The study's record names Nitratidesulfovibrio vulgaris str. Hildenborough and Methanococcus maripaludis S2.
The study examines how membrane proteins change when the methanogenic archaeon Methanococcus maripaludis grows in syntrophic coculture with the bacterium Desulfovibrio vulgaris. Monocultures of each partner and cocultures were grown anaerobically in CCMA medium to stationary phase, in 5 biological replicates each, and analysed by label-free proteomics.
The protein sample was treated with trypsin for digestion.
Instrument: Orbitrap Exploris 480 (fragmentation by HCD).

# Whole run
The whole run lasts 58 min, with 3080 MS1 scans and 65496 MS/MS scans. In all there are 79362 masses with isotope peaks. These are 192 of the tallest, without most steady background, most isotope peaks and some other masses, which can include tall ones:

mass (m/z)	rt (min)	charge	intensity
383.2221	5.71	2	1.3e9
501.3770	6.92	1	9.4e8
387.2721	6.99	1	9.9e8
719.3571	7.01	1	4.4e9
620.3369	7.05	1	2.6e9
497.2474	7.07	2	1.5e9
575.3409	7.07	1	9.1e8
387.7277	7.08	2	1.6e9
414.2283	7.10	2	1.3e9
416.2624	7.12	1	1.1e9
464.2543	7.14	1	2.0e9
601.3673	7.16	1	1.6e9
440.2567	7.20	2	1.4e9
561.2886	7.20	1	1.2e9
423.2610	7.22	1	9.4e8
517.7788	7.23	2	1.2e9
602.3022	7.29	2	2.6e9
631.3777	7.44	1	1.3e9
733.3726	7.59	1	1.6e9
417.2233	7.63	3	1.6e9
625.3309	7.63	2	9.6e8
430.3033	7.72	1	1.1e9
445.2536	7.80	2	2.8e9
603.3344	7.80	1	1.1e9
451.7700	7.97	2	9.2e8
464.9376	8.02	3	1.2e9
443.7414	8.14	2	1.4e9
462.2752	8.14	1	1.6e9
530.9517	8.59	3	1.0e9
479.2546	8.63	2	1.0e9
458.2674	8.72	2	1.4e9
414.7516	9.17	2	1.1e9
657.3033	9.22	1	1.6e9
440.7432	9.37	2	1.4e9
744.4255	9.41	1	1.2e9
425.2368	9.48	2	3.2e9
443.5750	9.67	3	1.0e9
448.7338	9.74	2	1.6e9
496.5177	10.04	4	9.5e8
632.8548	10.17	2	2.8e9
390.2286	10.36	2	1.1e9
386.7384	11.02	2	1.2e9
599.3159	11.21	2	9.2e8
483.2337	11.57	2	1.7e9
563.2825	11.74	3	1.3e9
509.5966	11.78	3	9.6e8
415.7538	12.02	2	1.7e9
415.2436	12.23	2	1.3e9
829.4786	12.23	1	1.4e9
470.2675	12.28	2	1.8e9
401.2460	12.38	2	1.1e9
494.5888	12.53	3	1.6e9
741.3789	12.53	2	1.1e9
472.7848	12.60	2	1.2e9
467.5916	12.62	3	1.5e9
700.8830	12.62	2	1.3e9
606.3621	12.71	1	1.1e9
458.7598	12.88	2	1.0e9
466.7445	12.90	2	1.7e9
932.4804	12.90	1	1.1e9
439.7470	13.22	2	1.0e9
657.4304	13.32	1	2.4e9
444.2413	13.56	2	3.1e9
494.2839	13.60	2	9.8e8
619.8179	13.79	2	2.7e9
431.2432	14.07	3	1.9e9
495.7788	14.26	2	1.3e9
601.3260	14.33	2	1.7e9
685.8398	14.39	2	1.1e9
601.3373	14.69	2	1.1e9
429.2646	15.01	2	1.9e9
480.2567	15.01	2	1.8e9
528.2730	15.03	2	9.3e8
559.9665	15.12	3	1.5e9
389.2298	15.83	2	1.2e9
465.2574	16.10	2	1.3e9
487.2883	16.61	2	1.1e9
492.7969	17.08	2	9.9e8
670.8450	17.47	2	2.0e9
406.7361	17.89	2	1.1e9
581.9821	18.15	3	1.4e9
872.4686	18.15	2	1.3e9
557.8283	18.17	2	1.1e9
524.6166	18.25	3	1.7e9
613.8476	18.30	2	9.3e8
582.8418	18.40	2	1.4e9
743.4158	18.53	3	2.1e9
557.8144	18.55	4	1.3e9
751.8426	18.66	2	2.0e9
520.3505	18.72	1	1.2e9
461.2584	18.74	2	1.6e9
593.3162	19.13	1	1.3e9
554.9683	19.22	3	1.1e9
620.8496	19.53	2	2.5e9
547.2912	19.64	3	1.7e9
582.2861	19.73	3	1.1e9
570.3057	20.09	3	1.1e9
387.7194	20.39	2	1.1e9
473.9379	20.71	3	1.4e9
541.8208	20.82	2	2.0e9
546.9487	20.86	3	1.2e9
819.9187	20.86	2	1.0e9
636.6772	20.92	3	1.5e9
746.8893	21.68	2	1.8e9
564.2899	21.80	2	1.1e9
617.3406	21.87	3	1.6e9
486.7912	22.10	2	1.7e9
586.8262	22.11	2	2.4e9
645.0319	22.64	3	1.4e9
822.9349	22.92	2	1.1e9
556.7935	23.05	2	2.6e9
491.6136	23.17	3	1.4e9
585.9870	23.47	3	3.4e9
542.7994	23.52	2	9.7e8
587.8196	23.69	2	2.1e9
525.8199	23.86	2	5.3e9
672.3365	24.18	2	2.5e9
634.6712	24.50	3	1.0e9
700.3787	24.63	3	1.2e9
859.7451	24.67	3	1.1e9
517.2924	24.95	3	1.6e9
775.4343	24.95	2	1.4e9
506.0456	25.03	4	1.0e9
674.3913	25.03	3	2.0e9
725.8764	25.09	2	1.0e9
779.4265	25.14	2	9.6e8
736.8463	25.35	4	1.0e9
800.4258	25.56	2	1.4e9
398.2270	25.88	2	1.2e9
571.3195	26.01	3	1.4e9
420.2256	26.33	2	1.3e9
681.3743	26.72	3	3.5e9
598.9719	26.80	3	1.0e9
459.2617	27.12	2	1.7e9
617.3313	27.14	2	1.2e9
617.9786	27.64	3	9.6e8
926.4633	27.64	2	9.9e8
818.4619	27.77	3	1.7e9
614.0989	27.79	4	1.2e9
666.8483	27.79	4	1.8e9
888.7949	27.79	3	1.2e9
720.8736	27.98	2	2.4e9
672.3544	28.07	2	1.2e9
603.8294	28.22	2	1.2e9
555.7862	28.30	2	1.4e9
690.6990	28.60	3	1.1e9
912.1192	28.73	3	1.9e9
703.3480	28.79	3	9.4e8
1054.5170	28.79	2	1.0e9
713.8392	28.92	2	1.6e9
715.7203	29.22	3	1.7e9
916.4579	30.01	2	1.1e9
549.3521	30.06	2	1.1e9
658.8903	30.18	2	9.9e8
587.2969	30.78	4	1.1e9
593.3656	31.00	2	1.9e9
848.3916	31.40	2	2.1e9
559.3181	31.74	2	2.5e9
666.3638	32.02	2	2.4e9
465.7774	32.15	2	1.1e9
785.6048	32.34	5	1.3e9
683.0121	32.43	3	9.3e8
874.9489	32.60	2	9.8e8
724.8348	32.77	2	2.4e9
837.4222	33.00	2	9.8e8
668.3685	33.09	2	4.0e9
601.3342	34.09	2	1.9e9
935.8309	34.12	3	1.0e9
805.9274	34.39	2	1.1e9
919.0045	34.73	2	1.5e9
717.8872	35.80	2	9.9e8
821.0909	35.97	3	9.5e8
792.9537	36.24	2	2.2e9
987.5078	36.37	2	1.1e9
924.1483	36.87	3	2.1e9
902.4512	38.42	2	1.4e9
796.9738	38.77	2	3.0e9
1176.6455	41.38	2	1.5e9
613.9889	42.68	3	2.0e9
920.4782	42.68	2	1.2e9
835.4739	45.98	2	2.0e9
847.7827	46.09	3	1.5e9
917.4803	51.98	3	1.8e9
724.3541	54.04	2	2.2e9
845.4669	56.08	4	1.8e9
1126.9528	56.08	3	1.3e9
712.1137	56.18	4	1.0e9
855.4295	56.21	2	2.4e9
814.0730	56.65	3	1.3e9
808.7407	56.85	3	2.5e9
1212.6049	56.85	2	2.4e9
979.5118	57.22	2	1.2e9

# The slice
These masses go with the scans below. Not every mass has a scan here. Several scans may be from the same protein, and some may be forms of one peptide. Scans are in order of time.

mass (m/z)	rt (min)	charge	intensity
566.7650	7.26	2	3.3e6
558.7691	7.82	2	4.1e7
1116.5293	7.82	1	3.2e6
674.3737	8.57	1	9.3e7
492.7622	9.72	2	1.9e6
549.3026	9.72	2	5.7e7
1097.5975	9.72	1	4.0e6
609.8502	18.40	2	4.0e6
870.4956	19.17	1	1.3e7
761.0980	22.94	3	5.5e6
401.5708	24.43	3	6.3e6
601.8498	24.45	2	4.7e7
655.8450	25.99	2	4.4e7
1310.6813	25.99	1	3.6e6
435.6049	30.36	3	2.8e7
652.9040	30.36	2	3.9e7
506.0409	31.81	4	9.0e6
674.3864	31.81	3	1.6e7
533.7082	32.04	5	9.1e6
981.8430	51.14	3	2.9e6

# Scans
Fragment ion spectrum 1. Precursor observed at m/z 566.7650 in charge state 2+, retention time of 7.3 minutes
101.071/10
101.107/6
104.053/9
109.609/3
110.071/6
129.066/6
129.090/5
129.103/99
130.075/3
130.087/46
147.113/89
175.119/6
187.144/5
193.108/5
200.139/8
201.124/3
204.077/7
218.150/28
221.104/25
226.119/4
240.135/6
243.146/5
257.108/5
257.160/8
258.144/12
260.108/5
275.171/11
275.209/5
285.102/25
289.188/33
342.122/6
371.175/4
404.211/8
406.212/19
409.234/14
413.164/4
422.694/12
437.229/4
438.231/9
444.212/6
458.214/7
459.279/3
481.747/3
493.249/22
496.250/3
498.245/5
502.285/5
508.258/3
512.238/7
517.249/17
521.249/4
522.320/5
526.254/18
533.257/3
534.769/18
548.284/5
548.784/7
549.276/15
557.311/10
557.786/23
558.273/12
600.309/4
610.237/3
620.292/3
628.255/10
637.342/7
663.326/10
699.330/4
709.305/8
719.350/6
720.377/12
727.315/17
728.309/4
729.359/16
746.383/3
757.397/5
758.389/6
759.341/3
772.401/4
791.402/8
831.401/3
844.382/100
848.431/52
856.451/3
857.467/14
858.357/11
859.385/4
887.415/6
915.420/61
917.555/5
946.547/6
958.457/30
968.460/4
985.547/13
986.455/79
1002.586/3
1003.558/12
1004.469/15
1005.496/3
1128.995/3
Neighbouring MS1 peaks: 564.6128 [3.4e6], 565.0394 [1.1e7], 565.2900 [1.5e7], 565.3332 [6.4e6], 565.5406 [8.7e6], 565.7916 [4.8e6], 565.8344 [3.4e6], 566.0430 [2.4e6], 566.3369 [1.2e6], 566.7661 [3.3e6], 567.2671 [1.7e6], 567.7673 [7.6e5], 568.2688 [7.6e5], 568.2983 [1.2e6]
Identified fragments:
* 147.113 = y1+
* 275.171 = y2+
* 406.212 = y3+
* 720.377 = y7+
* 791.402 = y8+
* 848.431 = y9+
* 493.249 = y10++
* 285.102 = b2+
* 342.122 = b3+
* 413.164 = b4+
* 628.255 = b7+
* 727.315 = b8+
* 858.357 = b9+
* 129.103 = y1-H2O+
* 130.087 = y1-NH3+
* 257.160 = y2-H2O+
* 258.144 = y2-NH3+
* 831.401 = y9-NH3+
* 968.460 = y10-NH3+
* 221.104 = b2-CH4SO+
* 610.237 = b7-H2O+
* 663.326 = b8-CH4SO+
* 709.305 = b8-H2O+
* 257.108 = a2+
* 699.330 = a8+
* 534.769 = p-CH4SO++
* 101.071 = immonium Q
* 101.107 = immonium K
* 104.053 = immonium M
* 110.071 = immonium H
Proposed sequence: M[Oxidation]HGAGGTVMQK
Certainty: very high, 99%
Protein: Hydrogenase expression/formation protein (hypE, Q6M0J6)

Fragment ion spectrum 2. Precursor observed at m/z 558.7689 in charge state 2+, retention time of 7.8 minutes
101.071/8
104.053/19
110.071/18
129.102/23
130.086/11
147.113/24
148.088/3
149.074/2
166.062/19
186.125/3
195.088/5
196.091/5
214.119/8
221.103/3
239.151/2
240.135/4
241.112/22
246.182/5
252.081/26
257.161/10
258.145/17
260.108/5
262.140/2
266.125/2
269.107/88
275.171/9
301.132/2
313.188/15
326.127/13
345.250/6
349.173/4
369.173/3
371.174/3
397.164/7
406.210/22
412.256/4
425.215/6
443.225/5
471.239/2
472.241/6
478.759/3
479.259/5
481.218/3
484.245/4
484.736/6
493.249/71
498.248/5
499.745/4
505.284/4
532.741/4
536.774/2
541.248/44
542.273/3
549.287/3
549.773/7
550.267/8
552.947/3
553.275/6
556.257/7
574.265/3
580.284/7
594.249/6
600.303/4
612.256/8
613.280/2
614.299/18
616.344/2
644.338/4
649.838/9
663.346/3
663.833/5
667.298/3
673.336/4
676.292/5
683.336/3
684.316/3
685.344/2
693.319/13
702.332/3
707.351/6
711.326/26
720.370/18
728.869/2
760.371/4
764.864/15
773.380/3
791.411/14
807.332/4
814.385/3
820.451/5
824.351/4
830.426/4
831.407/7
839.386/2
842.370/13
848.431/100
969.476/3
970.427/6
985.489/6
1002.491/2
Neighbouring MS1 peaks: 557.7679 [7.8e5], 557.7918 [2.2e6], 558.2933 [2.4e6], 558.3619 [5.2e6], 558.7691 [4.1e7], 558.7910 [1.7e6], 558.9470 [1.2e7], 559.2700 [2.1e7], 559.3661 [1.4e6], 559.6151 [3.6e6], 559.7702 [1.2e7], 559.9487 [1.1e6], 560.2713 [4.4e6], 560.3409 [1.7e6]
Against scan 1, the neutral mass is about 15.99 Da lighter. The peaks in common include that scan's y1+, y2+, y3+, y7+, y8+, y9+ and y10++. Shifted by that mass: scan 1's b2+ to 269.107, b3+ to 326.127, b4+ to 397.164, b7+ to 612.256, b8+ to 711.326.
Identified fragments:
* 147.113 = y1+
* 275.171 = y2+
* 406.210 = y3+
* 505.284 = y4+
* 663.346 = y6+
* 720.370 = y7+
* 791.411 = y8+
* 848.431 = y9+
* 985.489 = y10+
* 493.249 = y10++
* 269.107 = b2+
* 326.127 = b3+
* 397.164 = b4+
* 612.256 = b7+
* 711.326 = b8+
* 842.370 = b9+
* 970.427 = b10+
* 129.102 = y1-H2O+
* 130.086 = y1-NH3+
* 257.161 = y2-H2O+
* 258.145 = y2-NH3+
* 830.426 = y9-H2O+
* 831.407 = y9-NH3+
* 484.245 = y10-H2O++
* 484.736 = y10-NH3++
* 594.249 = b7-H2O+
* 693.319 = b8-H2O+
* 824.351 = b9-H2O+
* 241.112 = a2+
* 369.173 = a4+
* 195.088 = int(HG)
* 260.108 = int(MQ)
* 266.125 = int(HGA)
* 101.071 = immonium Q
* 104.053 = immonium M
* 110.071 = immonium H
Proposed sequence: MHGAGGTVMQK
Certainty: very high, 99%
Protein: Hydrogenase expression/formation protein (hypE, Q6M0J6)

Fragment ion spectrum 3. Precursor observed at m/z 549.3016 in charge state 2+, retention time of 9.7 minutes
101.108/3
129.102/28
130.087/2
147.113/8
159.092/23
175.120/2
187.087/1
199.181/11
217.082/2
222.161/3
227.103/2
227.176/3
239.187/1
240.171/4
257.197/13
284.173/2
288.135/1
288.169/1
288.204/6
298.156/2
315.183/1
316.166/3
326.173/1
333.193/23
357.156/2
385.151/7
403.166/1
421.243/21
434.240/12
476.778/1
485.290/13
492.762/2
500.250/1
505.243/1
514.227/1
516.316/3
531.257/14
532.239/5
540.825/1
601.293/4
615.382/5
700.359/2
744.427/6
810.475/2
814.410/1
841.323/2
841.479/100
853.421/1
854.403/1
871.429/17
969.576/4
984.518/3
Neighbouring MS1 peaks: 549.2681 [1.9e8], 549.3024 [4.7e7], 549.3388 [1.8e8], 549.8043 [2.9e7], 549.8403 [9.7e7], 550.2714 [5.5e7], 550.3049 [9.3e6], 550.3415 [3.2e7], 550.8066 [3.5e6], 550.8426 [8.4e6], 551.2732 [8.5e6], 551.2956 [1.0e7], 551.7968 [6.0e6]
Identified fragments:
* 147.113 = y1+
* 284.173 = y2+
* 500.250 = y4+
* 601.293 = y5+
* 700.359 = y6+
* 814.410 = y7+
* 871.429 = y8+
* 984.518 = y9+
* 492.762 = y9++
* 227.176 = b2+
* 129.102 = y1-H2O+
* 130.087 = y1-NH3+
* 853.421 = y8-H2O+
* 854.403 = y8-NH3+
* 199.181 = a2+
* 101.108 = immonium K
Proposed sequence: IIGNVTSEHK
Certainty: very high, 99%
Protein: Hydrogenase expression/formation protein (hypE, Q6M0J6)
Likely also present: KKPEVVEIR/2 at m/z 549.34, with y1+ 175.120, b2+ 257.197, y2+ 288.204, y4+ 516.316, y5+ 615.382, y6+ 744.427, b7+ 810.475, y7+ 841.479, y8+ 969.576

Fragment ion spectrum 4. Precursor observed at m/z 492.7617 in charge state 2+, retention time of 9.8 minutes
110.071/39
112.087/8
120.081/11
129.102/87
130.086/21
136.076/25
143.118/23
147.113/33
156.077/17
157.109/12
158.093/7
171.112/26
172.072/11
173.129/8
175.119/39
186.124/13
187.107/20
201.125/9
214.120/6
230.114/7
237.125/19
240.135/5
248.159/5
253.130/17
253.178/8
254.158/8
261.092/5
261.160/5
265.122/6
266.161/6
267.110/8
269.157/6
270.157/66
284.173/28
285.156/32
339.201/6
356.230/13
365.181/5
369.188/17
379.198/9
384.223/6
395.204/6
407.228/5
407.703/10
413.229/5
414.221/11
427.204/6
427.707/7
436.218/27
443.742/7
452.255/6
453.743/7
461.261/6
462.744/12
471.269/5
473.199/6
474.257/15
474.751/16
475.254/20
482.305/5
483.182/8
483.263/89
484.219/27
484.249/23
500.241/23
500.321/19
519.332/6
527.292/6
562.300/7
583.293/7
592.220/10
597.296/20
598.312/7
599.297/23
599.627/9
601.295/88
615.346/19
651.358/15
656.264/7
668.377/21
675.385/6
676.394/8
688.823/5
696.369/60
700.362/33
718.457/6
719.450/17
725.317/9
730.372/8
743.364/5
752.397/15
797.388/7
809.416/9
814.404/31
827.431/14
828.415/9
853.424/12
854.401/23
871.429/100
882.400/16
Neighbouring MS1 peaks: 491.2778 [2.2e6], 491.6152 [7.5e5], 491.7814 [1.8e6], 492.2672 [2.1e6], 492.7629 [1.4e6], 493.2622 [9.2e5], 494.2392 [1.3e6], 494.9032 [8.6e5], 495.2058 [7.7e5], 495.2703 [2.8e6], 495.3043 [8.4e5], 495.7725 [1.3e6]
Against scan 3, this peptide measures about 113.08 Da lighter. The two peak together, so the shorter may have broken off the longer in the ion source. The peaks in common include that scan's y1+, y2+, y4+, y5+, y6+, y7+ and y8+. Moved by the same mass, divided by the ion's charge: that scan's y9++ to 436.218 (y8++ here).
Identified fragments:
* 147.113 = y1+
* 284.173 = y2+
* 500.241 = y4+
* 601.295 = y5+
* 700.362 = y6+
* 814.404 = y7+
* 407.703 = y7++
* 871.429 = y8+
* 436.218 = y8++
* 171.112 = b2+
* 285.156 = b3+
* 384.223 = b4+
* 129.102 = y1-H2O+
* 130.086 = y1-NH3+
* 266.161 = y2-H2O+
* 395.204 = y3-H2O+
* 797.388 = y7-NH3+
* 853.424 = y8-H2O+
* 854.401 = y8-NH3+
* 427.707 = y8-NH3++
* 143.118 = a2+
* 356.230 = a4+
* 484.249 = p-NH3++
* 110.071 = immonium H
Proposed sequence: IGNVTSEHK
Certainty: very high, 99%
Protein: Hydrogenase expression/formation protein (hypE, Q6M0J6)

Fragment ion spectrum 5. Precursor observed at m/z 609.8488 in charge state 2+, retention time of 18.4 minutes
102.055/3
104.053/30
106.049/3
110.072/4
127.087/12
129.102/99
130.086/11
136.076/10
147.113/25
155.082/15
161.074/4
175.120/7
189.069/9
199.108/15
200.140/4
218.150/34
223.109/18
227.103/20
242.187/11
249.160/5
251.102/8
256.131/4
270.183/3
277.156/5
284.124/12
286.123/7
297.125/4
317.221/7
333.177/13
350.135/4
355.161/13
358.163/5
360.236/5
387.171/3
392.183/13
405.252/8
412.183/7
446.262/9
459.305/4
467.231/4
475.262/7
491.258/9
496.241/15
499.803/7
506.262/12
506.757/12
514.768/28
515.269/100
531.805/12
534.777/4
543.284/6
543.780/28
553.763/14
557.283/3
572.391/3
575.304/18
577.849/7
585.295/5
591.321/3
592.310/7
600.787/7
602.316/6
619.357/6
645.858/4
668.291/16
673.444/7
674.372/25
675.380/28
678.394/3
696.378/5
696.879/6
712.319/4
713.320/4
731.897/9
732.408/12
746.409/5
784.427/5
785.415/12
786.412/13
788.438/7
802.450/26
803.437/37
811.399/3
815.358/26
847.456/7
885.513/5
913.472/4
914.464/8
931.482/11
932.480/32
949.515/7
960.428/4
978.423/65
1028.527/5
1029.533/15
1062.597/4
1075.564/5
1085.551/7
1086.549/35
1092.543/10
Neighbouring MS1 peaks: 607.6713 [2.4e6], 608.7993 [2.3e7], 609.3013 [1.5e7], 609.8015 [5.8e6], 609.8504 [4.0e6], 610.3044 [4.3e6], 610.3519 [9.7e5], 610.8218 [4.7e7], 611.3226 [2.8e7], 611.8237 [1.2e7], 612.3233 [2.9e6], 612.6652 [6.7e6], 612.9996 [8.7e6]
Identified fragments:
* 175.120 = y1+
* 360.236 = y3+
* 459.305 = y4+
* 572.391 = y5+
* 673.444 = y6+
* 949.515 = y8+
* 475.262 = y8++
* 1062.597 = y9+
* 531.805 = y9++
* 270.183 = b3+
* 885.513 = y8-CH4SO+
* 932.480 = y8-NH3+
* 499.803 = y9-CH4SO++
* 129.102 = a2+
* 242.187 = a3+
* 577.849 = p-CH4SO++
* 102.055 = immonium E
* 104.053 = immonium M
Proposed sequence: GVLM[Oxidation]ETIVGKR
Certainty: very high, 99%
Protein: Hydrogenase expression/formation protein (hypE, Q6M0J6)
Likely also present: MGPEQVEEVAK/2 at m/z 608.80, with y1+ 147.113, b2+ 189.069, y2+ 218.150, b3+ 286.123, y3+ 317.221, y4+ 446.262, y5+ 575.304, y6+ 674.372, y8+ 931.482, y9+ 1028.527, y10+ 1085.551

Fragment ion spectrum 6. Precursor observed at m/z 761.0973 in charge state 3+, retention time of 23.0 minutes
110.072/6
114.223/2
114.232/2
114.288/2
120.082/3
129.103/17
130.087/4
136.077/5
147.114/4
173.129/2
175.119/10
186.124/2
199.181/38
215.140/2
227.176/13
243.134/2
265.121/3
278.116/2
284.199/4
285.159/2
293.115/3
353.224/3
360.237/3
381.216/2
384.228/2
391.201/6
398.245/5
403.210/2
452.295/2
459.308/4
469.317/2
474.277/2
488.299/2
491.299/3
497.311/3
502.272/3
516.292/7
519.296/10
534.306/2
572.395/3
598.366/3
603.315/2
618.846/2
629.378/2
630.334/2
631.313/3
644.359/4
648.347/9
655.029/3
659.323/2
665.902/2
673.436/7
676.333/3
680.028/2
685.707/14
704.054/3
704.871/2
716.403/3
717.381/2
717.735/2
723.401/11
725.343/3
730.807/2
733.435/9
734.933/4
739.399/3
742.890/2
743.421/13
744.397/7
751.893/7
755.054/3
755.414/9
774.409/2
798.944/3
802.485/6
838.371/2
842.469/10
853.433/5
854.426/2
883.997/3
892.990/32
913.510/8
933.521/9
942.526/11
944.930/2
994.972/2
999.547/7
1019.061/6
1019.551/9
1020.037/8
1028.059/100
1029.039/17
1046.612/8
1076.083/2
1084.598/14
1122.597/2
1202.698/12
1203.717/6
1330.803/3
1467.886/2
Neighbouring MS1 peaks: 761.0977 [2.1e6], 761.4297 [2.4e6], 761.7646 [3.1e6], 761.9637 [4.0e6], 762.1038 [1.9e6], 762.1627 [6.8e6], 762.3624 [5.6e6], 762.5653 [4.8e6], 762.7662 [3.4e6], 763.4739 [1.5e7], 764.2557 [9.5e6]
Compared with scan 3, the neutral mass is about 1183.68 Da heavier. The peaks in common include scan 3's b2+. Moved by the same mass, divided by the ion's charge: scan 3's y1+ to 1330.803 (y12+ here), y9++ to 1084.598 (y20++ here).
Identified fragments:
* 175.119 = y1+
* 360.237 = y3+
* 459.308 = y4+
* 572.395 = y5+
* 673.436 = y6+
* 802.485 = y7+
* 933.521 = y8+
* 1046.612 = y9+
* 1202.698 = y11+
* 1330.803 = y12+
* 665.902 = y12++
* 798.944 = y14++
* 842.469 = y15++
* 892.990 = y16++
* 942.526 = y17++
* 999.547 = y18++
* 1028.059 = y19++
* 685.707 = y19+++
* 1084.598 = y20++
* 723.401 = y20+++
* 227.176 = b2+
* 284.199 = b3+
* 398.245 = b4+
* 497.311 = b5+
* 598.366 = b6+
* 883.997 = y16-H2O++
* 1019.061 = y19-H2O++
* 1019.551 = y19-NH3++
* 1076.083 = y20-NH3++
* 381.216 = b4-NH3+
* 199.181 = a2+
* 469.317 = a5+
* 755.414 = p-NH3+++
* 186.124 = int(KG)
* 215.140 = int(TI)
* 285.159 = int(IGN)
* 384.228 = int(IGNV)
* 110.072 = immonium H
Proposed sequence: IIGNVTSEHKGVLMETIVGKR
Certainty: very high, 99%
Protein: Hydrogenase expression/formation protein (hypE, Q6M0J6)

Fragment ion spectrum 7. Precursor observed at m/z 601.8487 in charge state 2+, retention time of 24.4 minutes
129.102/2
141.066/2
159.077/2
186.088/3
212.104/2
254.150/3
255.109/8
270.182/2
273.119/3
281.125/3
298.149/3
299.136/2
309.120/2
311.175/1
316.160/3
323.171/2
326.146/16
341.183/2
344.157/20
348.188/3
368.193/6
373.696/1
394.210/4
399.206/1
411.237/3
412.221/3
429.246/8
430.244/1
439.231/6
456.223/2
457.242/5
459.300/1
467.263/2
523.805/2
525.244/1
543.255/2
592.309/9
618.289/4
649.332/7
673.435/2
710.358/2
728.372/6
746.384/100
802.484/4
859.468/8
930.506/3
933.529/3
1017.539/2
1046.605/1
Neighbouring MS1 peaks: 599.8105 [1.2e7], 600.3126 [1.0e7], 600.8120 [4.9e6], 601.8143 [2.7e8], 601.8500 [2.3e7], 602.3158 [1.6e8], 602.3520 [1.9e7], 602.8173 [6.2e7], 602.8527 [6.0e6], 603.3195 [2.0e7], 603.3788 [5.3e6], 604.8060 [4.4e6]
Compared with scan 5, the neutral mass is about 16.00 Da lighter. Recurring here: that scan's b3+, y4+ and y6+. Shifted by that mass, divided by the ion's charge: that scan's y8+ to 933.529, y8++ to 467.263, y9+ to 1046.605, y9++ to 523.805.
Identified fragments:
* 459.300 = y4+
* 673.435 = y6+
* 802.484 = y7+
* 933.529 = y8+
* 467.263 = y8++
* 1046.605 = y9+
* 523.805 = y9++
* 270.182 = b3+
* 129.102 = a2+
Proposed sequence: GVLMETIVGKR
Certainty: high, 90%
Protein: Hydrogenase expression/formation protein (hypE, Q6M0J6)
Likely also present: GGASAIPGPFGSGK/2 at m/z 601.81, with b3+ 186.088, b4+ 273.119, b5+ 344.157, y4+ 348.188, b6+ 457.242, y6+ 592.309, y7+ 649.332, y8+ 746.384, y9+ 859.468, y10+ 930.506, y11+ 1017.539

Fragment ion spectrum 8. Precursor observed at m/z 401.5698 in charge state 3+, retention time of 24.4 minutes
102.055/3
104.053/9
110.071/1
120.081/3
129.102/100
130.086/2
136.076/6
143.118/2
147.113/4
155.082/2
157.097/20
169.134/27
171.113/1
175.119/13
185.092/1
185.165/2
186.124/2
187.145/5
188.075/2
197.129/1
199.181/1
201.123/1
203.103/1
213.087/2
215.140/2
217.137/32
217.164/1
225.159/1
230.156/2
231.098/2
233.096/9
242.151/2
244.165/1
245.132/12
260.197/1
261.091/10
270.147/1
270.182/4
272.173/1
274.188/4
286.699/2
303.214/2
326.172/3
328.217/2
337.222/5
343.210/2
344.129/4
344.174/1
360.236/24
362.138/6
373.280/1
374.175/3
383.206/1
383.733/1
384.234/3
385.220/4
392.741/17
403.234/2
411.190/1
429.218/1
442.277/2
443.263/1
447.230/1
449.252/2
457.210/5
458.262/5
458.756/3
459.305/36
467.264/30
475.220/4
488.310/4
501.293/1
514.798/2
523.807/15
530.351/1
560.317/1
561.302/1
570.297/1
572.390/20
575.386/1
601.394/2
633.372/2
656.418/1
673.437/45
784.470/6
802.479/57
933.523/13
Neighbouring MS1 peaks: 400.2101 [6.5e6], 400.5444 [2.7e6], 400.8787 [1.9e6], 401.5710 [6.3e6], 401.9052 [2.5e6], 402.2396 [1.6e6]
Same neutral mass as scan 7, at another charge and at about the same time. Recurring here: scan 7's b3+, y4+, y6+, y7+, y8+, y8++ and y9++.
Identified fragments:
* 175.119 = y1+
* 303.214 = y2+
* 360.236 = y3+
* 459.305 = y4+
* 230.156 = y4++
* 572.390 = y5+
* 286.699 = y5++
* 673.437 = y6+
* 337.222 = y6++
* 802.479 = y7+
* 933.523 = y8+
* 467.264 = y8++
* 523.807 = y9++
* 157.097 = b2+
* 270.182 = b3+
* 514.798 = b10++
* 343.210 = y3-NH3+
* 442.277 = y4-NH3+
* 328.217 = y6-H2O++
* 784.470 = y7-H2O+
* 392.741 = y7-H2O++
* 458.262 = y8-H2O++
* 129.102 = a2+
* 186.124 = int(GK)
* 187.145 = int(TI-CO)
* 197.129 = int(TI-H2O)
* 203.103 = int(ET-CO)
* 213.087 = int(ET-H2O)
* 215.140 = int(TI)
* 217.137 = int(LM-CO)
* 231.098 = int(ET)
* 233.096 = int(ME-CO)
* 245.132 = int(LM)
* 261.091 = int(ME)
* 344.129 = int(MET-H2O)
* 362.138 = int(MET)
* 374.175 = int(LME)
* 475.220 = int(LMET)
* 102.055 = immonium E
* 104.053 = immonium M
Proposed sequence: GVLMETIVGKR
Certainty: very high, 99%
Protein: Hydrogenase expression/formation protein (hypE, Q6M0J6)

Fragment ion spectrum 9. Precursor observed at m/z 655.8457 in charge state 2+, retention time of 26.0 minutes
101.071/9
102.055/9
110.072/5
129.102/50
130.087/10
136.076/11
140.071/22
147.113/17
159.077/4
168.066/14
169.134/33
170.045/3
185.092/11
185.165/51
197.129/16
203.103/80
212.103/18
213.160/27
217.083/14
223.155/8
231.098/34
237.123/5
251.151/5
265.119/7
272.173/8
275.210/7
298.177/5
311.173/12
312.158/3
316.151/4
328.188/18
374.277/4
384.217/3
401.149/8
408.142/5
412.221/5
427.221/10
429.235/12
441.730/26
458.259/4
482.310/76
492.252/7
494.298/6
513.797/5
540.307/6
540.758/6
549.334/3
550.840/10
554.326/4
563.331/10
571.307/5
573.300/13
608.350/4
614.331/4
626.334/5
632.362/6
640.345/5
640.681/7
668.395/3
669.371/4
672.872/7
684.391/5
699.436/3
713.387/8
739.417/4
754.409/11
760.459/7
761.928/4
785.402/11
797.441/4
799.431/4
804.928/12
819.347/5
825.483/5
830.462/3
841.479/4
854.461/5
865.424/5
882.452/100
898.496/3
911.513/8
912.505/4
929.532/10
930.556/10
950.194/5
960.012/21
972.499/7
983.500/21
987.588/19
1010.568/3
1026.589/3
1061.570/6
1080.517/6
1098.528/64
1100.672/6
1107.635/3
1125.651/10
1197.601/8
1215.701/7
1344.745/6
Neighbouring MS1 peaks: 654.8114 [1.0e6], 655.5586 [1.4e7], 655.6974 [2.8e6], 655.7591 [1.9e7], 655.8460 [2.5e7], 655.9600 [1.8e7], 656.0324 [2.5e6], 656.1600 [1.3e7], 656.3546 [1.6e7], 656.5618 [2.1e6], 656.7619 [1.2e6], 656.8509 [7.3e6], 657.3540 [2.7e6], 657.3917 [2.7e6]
Identified fragments:
* 272.173 = y2+
* 482.310 = y4+
* 785.402 = y7+
* 882.452 = y8+
* 441.730 = y8++
* 983.500 = y9+
* 492.252 = y9++
* 1098.528 = y10+
* 1197.601 = y11+
* 213.160 = b2+
* 328.188 = b3+
* 429.235 = b4+
* 865.424 = y8-NH3+
* 1080.517 = y10-H2O+
* 540.758 = y10-H2O++
* 185.165 = a2+
* 316.151 = int(VDT)
* 401.149 = int(PMGD)
Proposed sequence: IVDTPMGDPIPR
Certainty: very high, 99%
Protein: Hydrogenase expression/formation protein (hypE, Q6M0J6)

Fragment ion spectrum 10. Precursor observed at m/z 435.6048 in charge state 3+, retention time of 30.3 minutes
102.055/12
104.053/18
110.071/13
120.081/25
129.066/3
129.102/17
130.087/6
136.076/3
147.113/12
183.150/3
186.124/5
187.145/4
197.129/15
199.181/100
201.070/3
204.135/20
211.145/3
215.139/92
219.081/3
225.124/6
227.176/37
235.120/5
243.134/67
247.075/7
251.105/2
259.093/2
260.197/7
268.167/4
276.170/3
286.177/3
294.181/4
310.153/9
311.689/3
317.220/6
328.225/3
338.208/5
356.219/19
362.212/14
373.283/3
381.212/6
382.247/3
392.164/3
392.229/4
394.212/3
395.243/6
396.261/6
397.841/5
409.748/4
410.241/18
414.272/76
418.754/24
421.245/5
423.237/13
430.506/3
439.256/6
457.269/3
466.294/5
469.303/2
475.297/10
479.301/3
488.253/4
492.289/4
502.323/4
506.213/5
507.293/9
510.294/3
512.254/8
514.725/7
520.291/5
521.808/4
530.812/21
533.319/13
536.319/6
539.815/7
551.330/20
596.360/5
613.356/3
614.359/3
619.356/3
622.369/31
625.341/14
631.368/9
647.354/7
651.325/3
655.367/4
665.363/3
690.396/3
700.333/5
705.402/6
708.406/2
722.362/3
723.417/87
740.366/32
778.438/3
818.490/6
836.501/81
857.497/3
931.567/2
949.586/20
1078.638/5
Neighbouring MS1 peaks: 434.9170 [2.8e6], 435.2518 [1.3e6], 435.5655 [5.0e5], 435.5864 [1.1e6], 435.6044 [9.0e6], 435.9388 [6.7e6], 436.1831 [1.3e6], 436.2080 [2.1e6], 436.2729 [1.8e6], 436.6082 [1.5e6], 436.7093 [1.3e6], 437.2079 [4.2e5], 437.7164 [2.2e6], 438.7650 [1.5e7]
Identified fragments:
* 147.113 = y1+
* 204.135 = y2+
* 317.220 = y3+
* 414.272 = y4+
* 551.330 = y5+
* 276.170 = y5++
* 622.369 = y6+
* 311.689 = y6++
* 723.417 = y7+
* 362.212 = y7++
* 836.501 = y8+
* 418.754 = y8++
* 949.586 = y9+
* 475.297 = y9++
* 1078.638 = y10+
* 539.815 = y10++
* 596.360 = y11++
* 227.176 = b2+
* 356.219 = b3+
* 469.303 = b4+
* 129.102 = y1-H2O+
* 130.087 = y1-NH3+
* 186.124 = y2-H2O+
* 396.261 = y4-H2O+
* 705.402 = y7-H2O+
* 818.490 = y8-H2O+
* 409.748 = y8-H2O++
* 410.241 = y8-NH3++
* 931.567 = y9-H2O+
* 466.294 = y9-H2O++
* 530.812 = y10-H2O++
* 338.208 = b3-H2O+
* 199.181 = a2+
* 328.225 = a3+
* 183.150 = int(PL-CO)
* 187.145 = int(LT-CO)
* 197.129 = int(LT-H2O)
* 211.145 = int(PL)
* 215.139 = int(LT)
* 225.124 = int(LE-H2O)
* 235.120 = int(HP)
* 243.134 = int(LE)
* 268.167 = int(PLG)
* 286.177 = int(LTA)
* 310.153 = int(TAH)
* 423.237 = int(LTAH)
* 457.269 = int(EILT)
* 102.055 = immonium E
* 110.071 = immonium H
Proposed sequence: ILEILTAHPLGK
Certainty: very high, 99%
Protein: Hydrogenase expression/formation protein (hypE, Q6M0J6)
Likely also present: MDLMSFK/2 at m/z 436.21, with b2+ 247.075, y2+ 294.181, y3+ 381.212, y4+ 512.254, y5+ 625.341, y6+ 740.366

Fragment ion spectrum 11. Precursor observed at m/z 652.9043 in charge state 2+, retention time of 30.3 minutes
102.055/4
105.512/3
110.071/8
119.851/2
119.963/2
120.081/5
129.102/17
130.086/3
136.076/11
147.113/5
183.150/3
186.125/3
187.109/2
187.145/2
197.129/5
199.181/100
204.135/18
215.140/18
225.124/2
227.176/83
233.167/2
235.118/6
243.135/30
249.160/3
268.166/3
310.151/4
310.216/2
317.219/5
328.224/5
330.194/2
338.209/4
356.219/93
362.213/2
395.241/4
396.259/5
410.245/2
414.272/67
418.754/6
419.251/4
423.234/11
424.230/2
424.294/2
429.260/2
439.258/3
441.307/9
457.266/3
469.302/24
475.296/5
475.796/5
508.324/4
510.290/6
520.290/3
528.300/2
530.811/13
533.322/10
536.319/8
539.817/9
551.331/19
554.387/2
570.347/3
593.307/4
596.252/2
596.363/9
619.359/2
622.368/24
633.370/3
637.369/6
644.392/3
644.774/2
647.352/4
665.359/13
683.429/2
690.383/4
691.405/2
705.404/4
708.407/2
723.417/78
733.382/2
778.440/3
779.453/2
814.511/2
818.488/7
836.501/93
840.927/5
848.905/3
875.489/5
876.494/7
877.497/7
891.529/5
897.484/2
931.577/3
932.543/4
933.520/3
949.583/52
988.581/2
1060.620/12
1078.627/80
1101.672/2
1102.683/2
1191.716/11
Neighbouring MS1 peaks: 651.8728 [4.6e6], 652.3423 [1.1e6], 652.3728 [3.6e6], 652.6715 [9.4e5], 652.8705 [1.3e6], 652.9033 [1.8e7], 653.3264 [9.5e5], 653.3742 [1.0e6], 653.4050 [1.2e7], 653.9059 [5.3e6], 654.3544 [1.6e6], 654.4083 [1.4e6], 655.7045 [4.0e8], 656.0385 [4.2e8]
Same neutral mass as scan 10, at another charge and at about the same time. Recurring here: that scan's y7++, y8+, y8++, y9+, y9++, y10+, y10++ and y11++.
Identified fragments:
* 147.113 = y1+
* 204.135 = y2+
* 317.219 = y3+
* 414.272 = y4+
* 551.331 = y5+
* 622.368 = y6+
* 723.417 = y7+
* 362.213 = y7++
* 836.501 = y8+
* 418.754 = y8++
* 949.583 = y9+
* 475.296 = y9++
* 1078.627 = y10+
* 539.817 = y10++
* 1191.716 = y11+
* 596.363 = y11++
* 227.176 = b2+
* 356.219 = b3+
* 469.302 = b4+
* 683.429 = b6+
* 891.529 = b8+
* 988.581 = b9+
* 1101.672 = b10+
* 129.102 = y1-H2O+
* 130.086 = y1-NH3+
* 186.125 = y2-H2O+
* 187.109 = y2-NH3+
* 396.259 = y4-H2O+
* 705.404 = y7-H2O+
* 818.488 = y8-H2O+
* 410.245 = y8-NH3++
* 931.577 = y9-H2O+
* 1060.620 = y10-H2O+
* 530.811 = y10-H2O++
* 338.209 = b3-H2O+
* 199.181 = a2+
* 328.224 = a3+
* 441.307 = a4+
* 644.392 = p-NH3++
* 187.145 = int(LT-CO)
* 197.129 = int(LT-H2O)
* 215.140 = int(LT)
* 225.124 = int(LE-H2O)
* 235.118 = int(HP)
* 243.135 = int(LE)
* 268.166 = int(PLG)
* 310.151 = int(TAH)
* 423.234 = int(LTAH)
* 457.266 = int(EILT)
* 102.055 = immonium E
* 110.071 = immonium H
* 475.796 = y9++ isotope
* 1102.683 = b10+ isotope
Proposed sequence: ILEILTAHPLGK
Certainty: very high, 99%
Protein: Hydrogenase expression/formation protein (hypE, Q6M0J6)

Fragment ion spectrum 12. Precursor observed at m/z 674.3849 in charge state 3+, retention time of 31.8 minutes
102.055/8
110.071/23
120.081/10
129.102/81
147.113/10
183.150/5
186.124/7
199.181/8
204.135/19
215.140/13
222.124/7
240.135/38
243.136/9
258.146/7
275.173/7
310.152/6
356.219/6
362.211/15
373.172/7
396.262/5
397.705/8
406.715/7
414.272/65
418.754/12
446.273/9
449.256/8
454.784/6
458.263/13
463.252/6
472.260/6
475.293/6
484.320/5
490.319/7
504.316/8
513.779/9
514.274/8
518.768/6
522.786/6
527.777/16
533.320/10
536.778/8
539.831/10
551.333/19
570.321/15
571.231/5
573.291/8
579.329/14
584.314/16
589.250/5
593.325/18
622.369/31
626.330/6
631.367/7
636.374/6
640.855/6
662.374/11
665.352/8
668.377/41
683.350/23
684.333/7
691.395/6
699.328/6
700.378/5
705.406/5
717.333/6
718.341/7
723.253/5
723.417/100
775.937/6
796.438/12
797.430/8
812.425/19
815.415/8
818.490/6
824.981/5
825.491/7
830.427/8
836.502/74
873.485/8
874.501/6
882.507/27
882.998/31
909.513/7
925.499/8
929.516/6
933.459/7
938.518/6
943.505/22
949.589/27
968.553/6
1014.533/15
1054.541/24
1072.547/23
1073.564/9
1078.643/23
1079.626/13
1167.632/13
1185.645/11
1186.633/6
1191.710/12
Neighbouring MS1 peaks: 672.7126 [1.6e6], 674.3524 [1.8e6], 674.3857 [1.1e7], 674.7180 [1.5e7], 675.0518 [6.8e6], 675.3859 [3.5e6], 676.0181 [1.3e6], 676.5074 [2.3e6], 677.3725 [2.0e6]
Compared with scan 11, the neutral mass is about 716.34 Da heavier. Shared peaks include that scan's y7+, y7++, y8+, y8++, y9+, y9++, y10+ and y11+. Moved by the same mass: that scan's b2+ to 943.505 (b8+ here), b3+ to 1072.547 (b9+ here), b4+ to 1185.645 (b10+ here).
Identified fragments:
* 147.113 = y1+
* 204.135 = y2+
* 414.272 = y4+
* 551.333 = y5+
* 622.369 = y6+
* 723.417 = y7+
* 362.211 = y7++
* 836.502 = y8+
* 418.754 = y8++
* 949.589 = y9+
* 475.293 = y9++
* 1078.643 = y10+
* 1191.710 = y11+
* 824.981 = y15++
* 882.507 = y16++
* 631.367 = y17+++
* 258.146 = b2+
* 373.172 = b3+
* 589.250 = b5+
* 717.333 = b6+
* 830.427 = b7+
* 943.505 = b8+
* 472.260 = b8++
* 1072.547 = b9+
* 536.778 = b9++
* 1185.645 = b10+
* 593.325 = b10++
* 700.378 = b12++
* 909.513 = b16++
* 129.102 = y1-H2O+
* 186.124 = y2-H2O+
* 396.262 = y4-H2O+
* 705.406 = y7-H2O+
* 818.490 = y8-H2O+
* 873.485 = y16-H2O++
* 240.135 = b2-H2O+
* 571.231 = b5-H2O+
* 699.328 = b6-H2O+
* 812.425 = b7-H2O+
* 406.715 = b7-H2O++
* 925.499 = b8-H2O+
* 463.252 = b8-H2O++
* 1054.541 = b9-H2O+
* 527.777 = b9-H2O++
* 1167.632 = b10-H2O+
* 584.314 = b10-H2O++
* 640.855 = b11-H2O++
* 691.395 = b12-H2O++
* 929.516 = b17-NH3++
* 102.055 = a1+
* 668.377 = p-H2O+++
* 215.140 = int(LT)
* 243.136 = int(LE)
* 310.152 = int(TAH)
* 356.219 = int(ILE)
* 458.263 = int(SEKI)
* 110.071 = immonium H
Proposed sequence: EKDSEKILEILTAHPLGK
Certainty: very high, 99%
Protein: Hydrogenase expression/formation protein (hypE, Q6M0J6)

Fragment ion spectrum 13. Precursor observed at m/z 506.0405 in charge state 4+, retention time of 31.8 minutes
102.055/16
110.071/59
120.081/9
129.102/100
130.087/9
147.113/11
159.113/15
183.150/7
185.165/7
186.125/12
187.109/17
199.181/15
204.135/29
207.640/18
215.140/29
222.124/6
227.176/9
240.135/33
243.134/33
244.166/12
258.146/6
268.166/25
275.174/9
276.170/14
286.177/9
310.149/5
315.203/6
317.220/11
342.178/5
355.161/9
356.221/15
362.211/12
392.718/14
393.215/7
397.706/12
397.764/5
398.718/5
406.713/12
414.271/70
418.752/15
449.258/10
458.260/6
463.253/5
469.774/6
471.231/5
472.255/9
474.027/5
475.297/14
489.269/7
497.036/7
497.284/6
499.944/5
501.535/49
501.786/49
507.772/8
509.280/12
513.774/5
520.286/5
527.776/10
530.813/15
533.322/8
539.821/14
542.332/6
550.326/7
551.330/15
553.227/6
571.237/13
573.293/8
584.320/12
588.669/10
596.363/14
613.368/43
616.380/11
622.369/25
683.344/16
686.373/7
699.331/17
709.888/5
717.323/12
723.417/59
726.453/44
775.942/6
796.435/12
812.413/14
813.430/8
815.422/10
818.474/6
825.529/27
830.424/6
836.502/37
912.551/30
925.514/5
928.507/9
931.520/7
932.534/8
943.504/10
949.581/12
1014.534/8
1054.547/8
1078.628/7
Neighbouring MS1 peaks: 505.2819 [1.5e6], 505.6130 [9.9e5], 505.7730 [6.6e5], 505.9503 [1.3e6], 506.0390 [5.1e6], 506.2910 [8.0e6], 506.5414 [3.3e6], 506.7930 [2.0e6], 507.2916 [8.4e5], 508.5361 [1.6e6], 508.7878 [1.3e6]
Same neutral mass as scan 12, at another charge and at about the same time. Shared peaks include that scan's y6+, y7+, y7++, y8+, y8++, y9+, y9++ and y10+.
Identified fragments:
* 147.113 = y1+
* 204.135 = y2+
* 317.220 = y3+
* 159.113 = y3++
* 414.271 = y4+
* 207.640 = y4++
* 551.330 = y5+
* 276.170 = y5++
* 622.369 = y6+
* 723.417 = y7+
* 362.211 = y7++
* 836.502 = y8+
* 418.752 = y8++
* 949.581 = y9+
* 475.297 = y9++
* 1078.628 = y10+
* 539.821 = y10++
* 596.363 = y11++
* 550.326 = y15+++
* 588.669 = y16+++
* 258.146 = b2+
* 830.424 = b7+
* 943.504 = b8+
* 472.255 = b8++
* 129.102 = y1-H2O+
* 130.087 = y1-NH3+
* 186.125 = y2-H2O+
* 187.109 = y2-NH3+
* 530.813 = y10-H2O++
* 240.135 = b2-H2O+
* 355.161 = b3-H2O+
* 571.237 = b5-H2O+
* 699.331 = b6-H2O+
* 812.413 = b7-H2O+
* 406.713 = b7-H2O++
* 925.514 = b8-H2O+
* 463.253 = b8-H2O++
* 1054.547 = b9-H2O+
* 527.776 = b9-H2O++
* 584.320 = b10-H2O++
* 102.055 = a1+
* 501.535 = p-H2O++++
* 501.786 = p-NH3++++
* 199.181 = int(IL-CO)
* 215.140 = int(LT)
* 227.176 = int(IL)
* 243.134 = int(LE)
* 268.166 = int(PLG)
* 286.177 = int(LTA)
* 310.149 = int(TAH)
* 356.221 = int(ILE)
* 458.260 = int(SEKI)
* 110.071 = immonium H
Proposed sequence: EKDSEKILEILTAHPLGK
Certainty: very high, 99%
Protein: Hydrogenase expression/formation protein (hypE, Q6M0J6)

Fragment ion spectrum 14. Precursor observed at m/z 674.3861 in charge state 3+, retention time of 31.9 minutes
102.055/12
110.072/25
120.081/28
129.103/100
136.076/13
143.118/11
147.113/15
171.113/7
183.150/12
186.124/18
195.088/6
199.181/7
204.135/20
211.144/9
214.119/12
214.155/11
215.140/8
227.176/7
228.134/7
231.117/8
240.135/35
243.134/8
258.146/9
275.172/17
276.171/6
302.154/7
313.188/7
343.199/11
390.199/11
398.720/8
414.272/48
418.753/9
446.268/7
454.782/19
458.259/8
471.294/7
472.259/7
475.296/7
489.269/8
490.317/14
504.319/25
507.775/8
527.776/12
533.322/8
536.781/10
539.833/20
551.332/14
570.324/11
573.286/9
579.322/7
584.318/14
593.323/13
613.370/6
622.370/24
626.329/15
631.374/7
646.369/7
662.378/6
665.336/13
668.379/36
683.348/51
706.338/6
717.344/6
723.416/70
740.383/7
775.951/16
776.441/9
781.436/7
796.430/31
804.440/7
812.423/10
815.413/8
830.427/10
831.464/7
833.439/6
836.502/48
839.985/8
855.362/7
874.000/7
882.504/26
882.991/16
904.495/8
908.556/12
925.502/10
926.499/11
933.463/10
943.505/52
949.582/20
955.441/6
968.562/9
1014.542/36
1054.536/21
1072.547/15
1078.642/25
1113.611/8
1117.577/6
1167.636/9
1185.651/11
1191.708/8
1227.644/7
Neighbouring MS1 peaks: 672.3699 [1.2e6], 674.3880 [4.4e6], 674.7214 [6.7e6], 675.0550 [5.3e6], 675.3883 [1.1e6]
Same neutral mass as scan 13, in a different charge state and at about the same time. Shared peaks include scan 13's y5++, y6+, y7+, y8+, y8++, y9+, y9++ and y10+.
Identified fragments:
* 147.113 = y1+
* 204.135 = y2+
* 414.272 = y4+
* 551.332 = y5+
* 276.171 = y5++
* 622.370 = y6+
* 723.416 = y7+
* 836.502 = y8+
* 418.753 = y8++
* 949.582 = y9+
* 475.296 = y9++
* 1078.642 = y10+
* 1191.708 = y11+
* 882.504 = y16++
* 258.146 = b2+
* 717.344 = b6+
* 830.427 = b7+
* 943.505 = b8+
* 472.259 = b8++
* 1072.547 = b9+
* 536.781 = b9++
* 1185.651 = b10+
* 593.323 = b10++
* 804.440 = b14++
* 129.103 = y1-H2O+
* 186.124 = y2-H2O+
* 240.135 = b2-H2O+
* 812.423 = b7-H2O+
* 925.502 = b8-H2O+
* 1054.536 = b9-H2O+
* 527.776 = b9-H2O++
* 1167.636 = b10-H2O+
* 584.318 = b10-H2O++
* 102.055 = a1+
* 668.379 = p-H2O+++
* 143.118 = int(LG-CO)
* 171.113 = int(LG)
* 183.150 = int(PL-CO)
* 199.181 = int(IL-CO)
* 211.144 = int(PL)
* 215.140 = int(LT)
* 227.176 = int(IL)
* 243.134 = int(LE)
* 458.259 = int(SEKI)
* 110.072 = immonium H
* 926.499 = b8-H2O+ isotope
Proposed sequence: EKDSEKILEILTAHPLGK
Certainty: very high, 99%
Protein: Hydrogenase expression/formation protein (hypE, Q6M0J6)

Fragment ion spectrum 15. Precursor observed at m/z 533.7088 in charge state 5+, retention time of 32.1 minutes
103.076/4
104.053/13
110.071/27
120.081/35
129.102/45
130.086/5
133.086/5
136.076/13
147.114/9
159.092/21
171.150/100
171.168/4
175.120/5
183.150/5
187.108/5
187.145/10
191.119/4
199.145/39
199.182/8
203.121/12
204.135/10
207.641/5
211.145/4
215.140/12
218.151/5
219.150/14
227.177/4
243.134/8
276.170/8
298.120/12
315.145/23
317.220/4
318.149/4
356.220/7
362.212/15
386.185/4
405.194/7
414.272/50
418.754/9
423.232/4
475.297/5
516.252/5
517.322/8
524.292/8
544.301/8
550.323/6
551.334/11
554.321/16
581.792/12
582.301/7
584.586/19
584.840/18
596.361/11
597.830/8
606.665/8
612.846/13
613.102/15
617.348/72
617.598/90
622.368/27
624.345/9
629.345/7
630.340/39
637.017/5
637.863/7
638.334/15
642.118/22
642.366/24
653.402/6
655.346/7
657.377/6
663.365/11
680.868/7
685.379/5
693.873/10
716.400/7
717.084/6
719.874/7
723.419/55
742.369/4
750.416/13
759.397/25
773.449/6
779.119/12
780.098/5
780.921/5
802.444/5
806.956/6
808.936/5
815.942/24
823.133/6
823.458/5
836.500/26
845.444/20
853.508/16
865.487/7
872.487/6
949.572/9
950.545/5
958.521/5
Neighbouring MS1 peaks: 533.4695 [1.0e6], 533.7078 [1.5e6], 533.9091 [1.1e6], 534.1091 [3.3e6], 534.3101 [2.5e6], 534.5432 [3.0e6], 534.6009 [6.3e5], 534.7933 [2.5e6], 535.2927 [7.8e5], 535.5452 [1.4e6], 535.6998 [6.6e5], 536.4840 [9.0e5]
Compared with scan 14, this peptide measures about 643.37 Da heavier. The peaks in common include that scan's y4+, y5+, y5++, y6+, y7+, y8+, y8++ and y9++.
Identified fragments:
* 147.114 = y1+
* 204.135 = y2+
* 317.220 = y3+
* 414.272 = y4+
* 207.641 = y4++
* 551.334 = y5+
* 276.170 = y5++
* 622.368 = y6+
* 723.419 = y7+
* 362.212 = y7++
* 836.500 = y8+
* 418.754 = y8++
* 475.297 = y9++
* 596.361 = y11++
* 550.323 = y15+++
* 717.084 = y19+++
* 779.119 = y21+++
* 199.145 = b2+
* 680.868 = b12++
* 129.102 = y1-H2O+
* 130.086 = y1-NH3+
* 187.108 = y2-NH3+
* 171.150 = a2+
* 318.149 = int(VMS)
* 356.220 = int(ILE)
* 104.053 = immonium M
* 110.071 = immonium H
Proposed sequence: VVMSVKEKDSEKILEILTAHPLGK
Certainty: very high, 99%
Protein: Hydrogenase expression/formation protein (hypE, Q6M0J6)

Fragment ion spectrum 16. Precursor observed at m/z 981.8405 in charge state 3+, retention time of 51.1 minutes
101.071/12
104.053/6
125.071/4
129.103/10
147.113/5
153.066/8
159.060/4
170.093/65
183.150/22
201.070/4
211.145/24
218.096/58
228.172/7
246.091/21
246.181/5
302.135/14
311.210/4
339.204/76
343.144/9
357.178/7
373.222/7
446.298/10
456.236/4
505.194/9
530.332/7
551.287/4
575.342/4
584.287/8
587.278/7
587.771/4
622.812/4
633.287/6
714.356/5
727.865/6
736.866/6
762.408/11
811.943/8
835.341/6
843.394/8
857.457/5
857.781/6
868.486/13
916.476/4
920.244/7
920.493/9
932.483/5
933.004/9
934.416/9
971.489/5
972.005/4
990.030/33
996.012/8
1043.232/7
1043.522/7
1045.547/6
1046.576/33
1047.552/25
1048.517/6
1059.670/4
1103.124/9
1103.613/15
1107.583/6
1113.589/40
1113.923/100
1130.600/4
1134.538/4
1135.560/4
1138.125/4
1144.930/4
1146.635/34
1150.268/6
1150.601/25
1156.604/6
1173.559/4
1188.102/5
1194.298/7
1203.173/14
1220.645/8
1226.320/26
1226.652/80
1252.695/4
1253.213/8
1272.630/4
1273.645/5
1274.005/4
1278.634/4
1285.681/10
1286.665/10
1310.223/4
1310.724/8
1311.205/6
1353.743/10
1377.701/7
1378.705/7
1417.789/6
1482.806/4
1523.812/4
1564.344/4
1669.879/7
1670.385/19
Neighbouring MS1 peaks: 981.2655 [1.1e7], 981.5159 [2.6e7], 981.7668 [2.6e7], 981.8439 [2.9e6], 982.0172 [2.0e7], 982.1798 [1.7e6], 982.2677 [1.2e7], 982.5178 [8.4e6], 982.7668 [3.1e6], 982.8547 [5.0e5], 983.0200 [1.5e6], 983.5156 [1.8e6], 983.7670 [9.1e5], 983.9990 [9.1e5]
Identified fragments:
* 373.222 = y3+
* 932.483 = y8+
* 1045.547 = y9+
* 1378.705 = y12+
* 996.012 = y18++
* 1130.600 = y21++
* 1188.102 = y22++
* 302.135 = b3+
* 1156.604 = y10-H2O+
* 551.287 = b6-H2O+
* 1150.601 = b12-H2O+
* 101.071 = immonium Q
* 104.053 = immonium M
Proposed sequence: SDVAPVN[Deamidated]GLVQSVLNAGFEINAMKDPTR
Certainty: low, 55%
Lower-ranked matches: SDVAPVNGLVQSVLNAGFEINAMKDPTR at M+1 (very low, 10%)
Deamidation and a 13C precursor both add about 1 Da.
Protein: Hydrogenase expression/formation protein (hypE, Q6M0J6), if the peptide is right

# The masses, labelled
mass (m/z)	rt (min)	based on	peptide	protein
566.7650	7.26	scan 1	M[Oxidation]HGAGGTVMQK	hypE
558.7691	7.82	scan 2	MHGAGGTVMQK	hypE
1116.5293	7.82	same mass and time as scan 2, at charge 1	MHGAGGTVMQK	hypE
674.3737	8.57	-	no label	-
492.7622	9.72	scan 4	IGNVTSEHK	hypE
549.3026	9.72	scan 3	IIGNVTSEHK	hypE
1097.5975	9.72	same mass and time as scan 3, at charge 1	IIGNVTSEHK	hypE
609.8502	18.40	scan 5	GVLM[Oxidation]ETIVGKR	hypE
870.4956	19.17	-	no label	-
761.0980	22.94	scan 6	IIGNVTSEHKGVLMETIVGKR	hypE
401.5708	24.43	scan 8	GVLMETIVGKR	hypE
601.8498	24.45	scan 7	GVLMETIVGKR	hypE
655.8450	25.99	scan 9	IVDTPMGDPIPR	hypE
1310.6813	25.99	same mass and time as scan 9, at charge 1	IVDTPMGDPIPR	hypE
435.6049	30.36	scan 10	ILEILTAHPLGK	hypE
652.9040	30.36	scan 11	ILEILTAHPLGK	hypE
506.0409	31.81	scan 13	EKDSEKILEILTAHPLGK	hypE
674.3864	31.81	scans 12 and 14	EKDSEKILEILTAHPLGK	hypE
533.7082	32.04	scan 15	VVMSVKEKDSEKILEILTAHPLGK	hypE
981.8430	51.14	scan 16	SDVAPVN[Deamidated]GLVQSVLNAGFEINAMKDPTR (uncertain)	hypE, if the peptide is right

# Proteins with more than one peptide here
- Scans 1, 2, 3, 4, 5, 6, 7, 8, 9, 10, 11, 12, 13, 14 and 15: 9 peptides of Hydrogenase expression/formation protein (hypE, Q6M0J6). These scans cover residues 6-16, 273-296 and 300-332 of its 334 residues. Scan 16 may belong here too.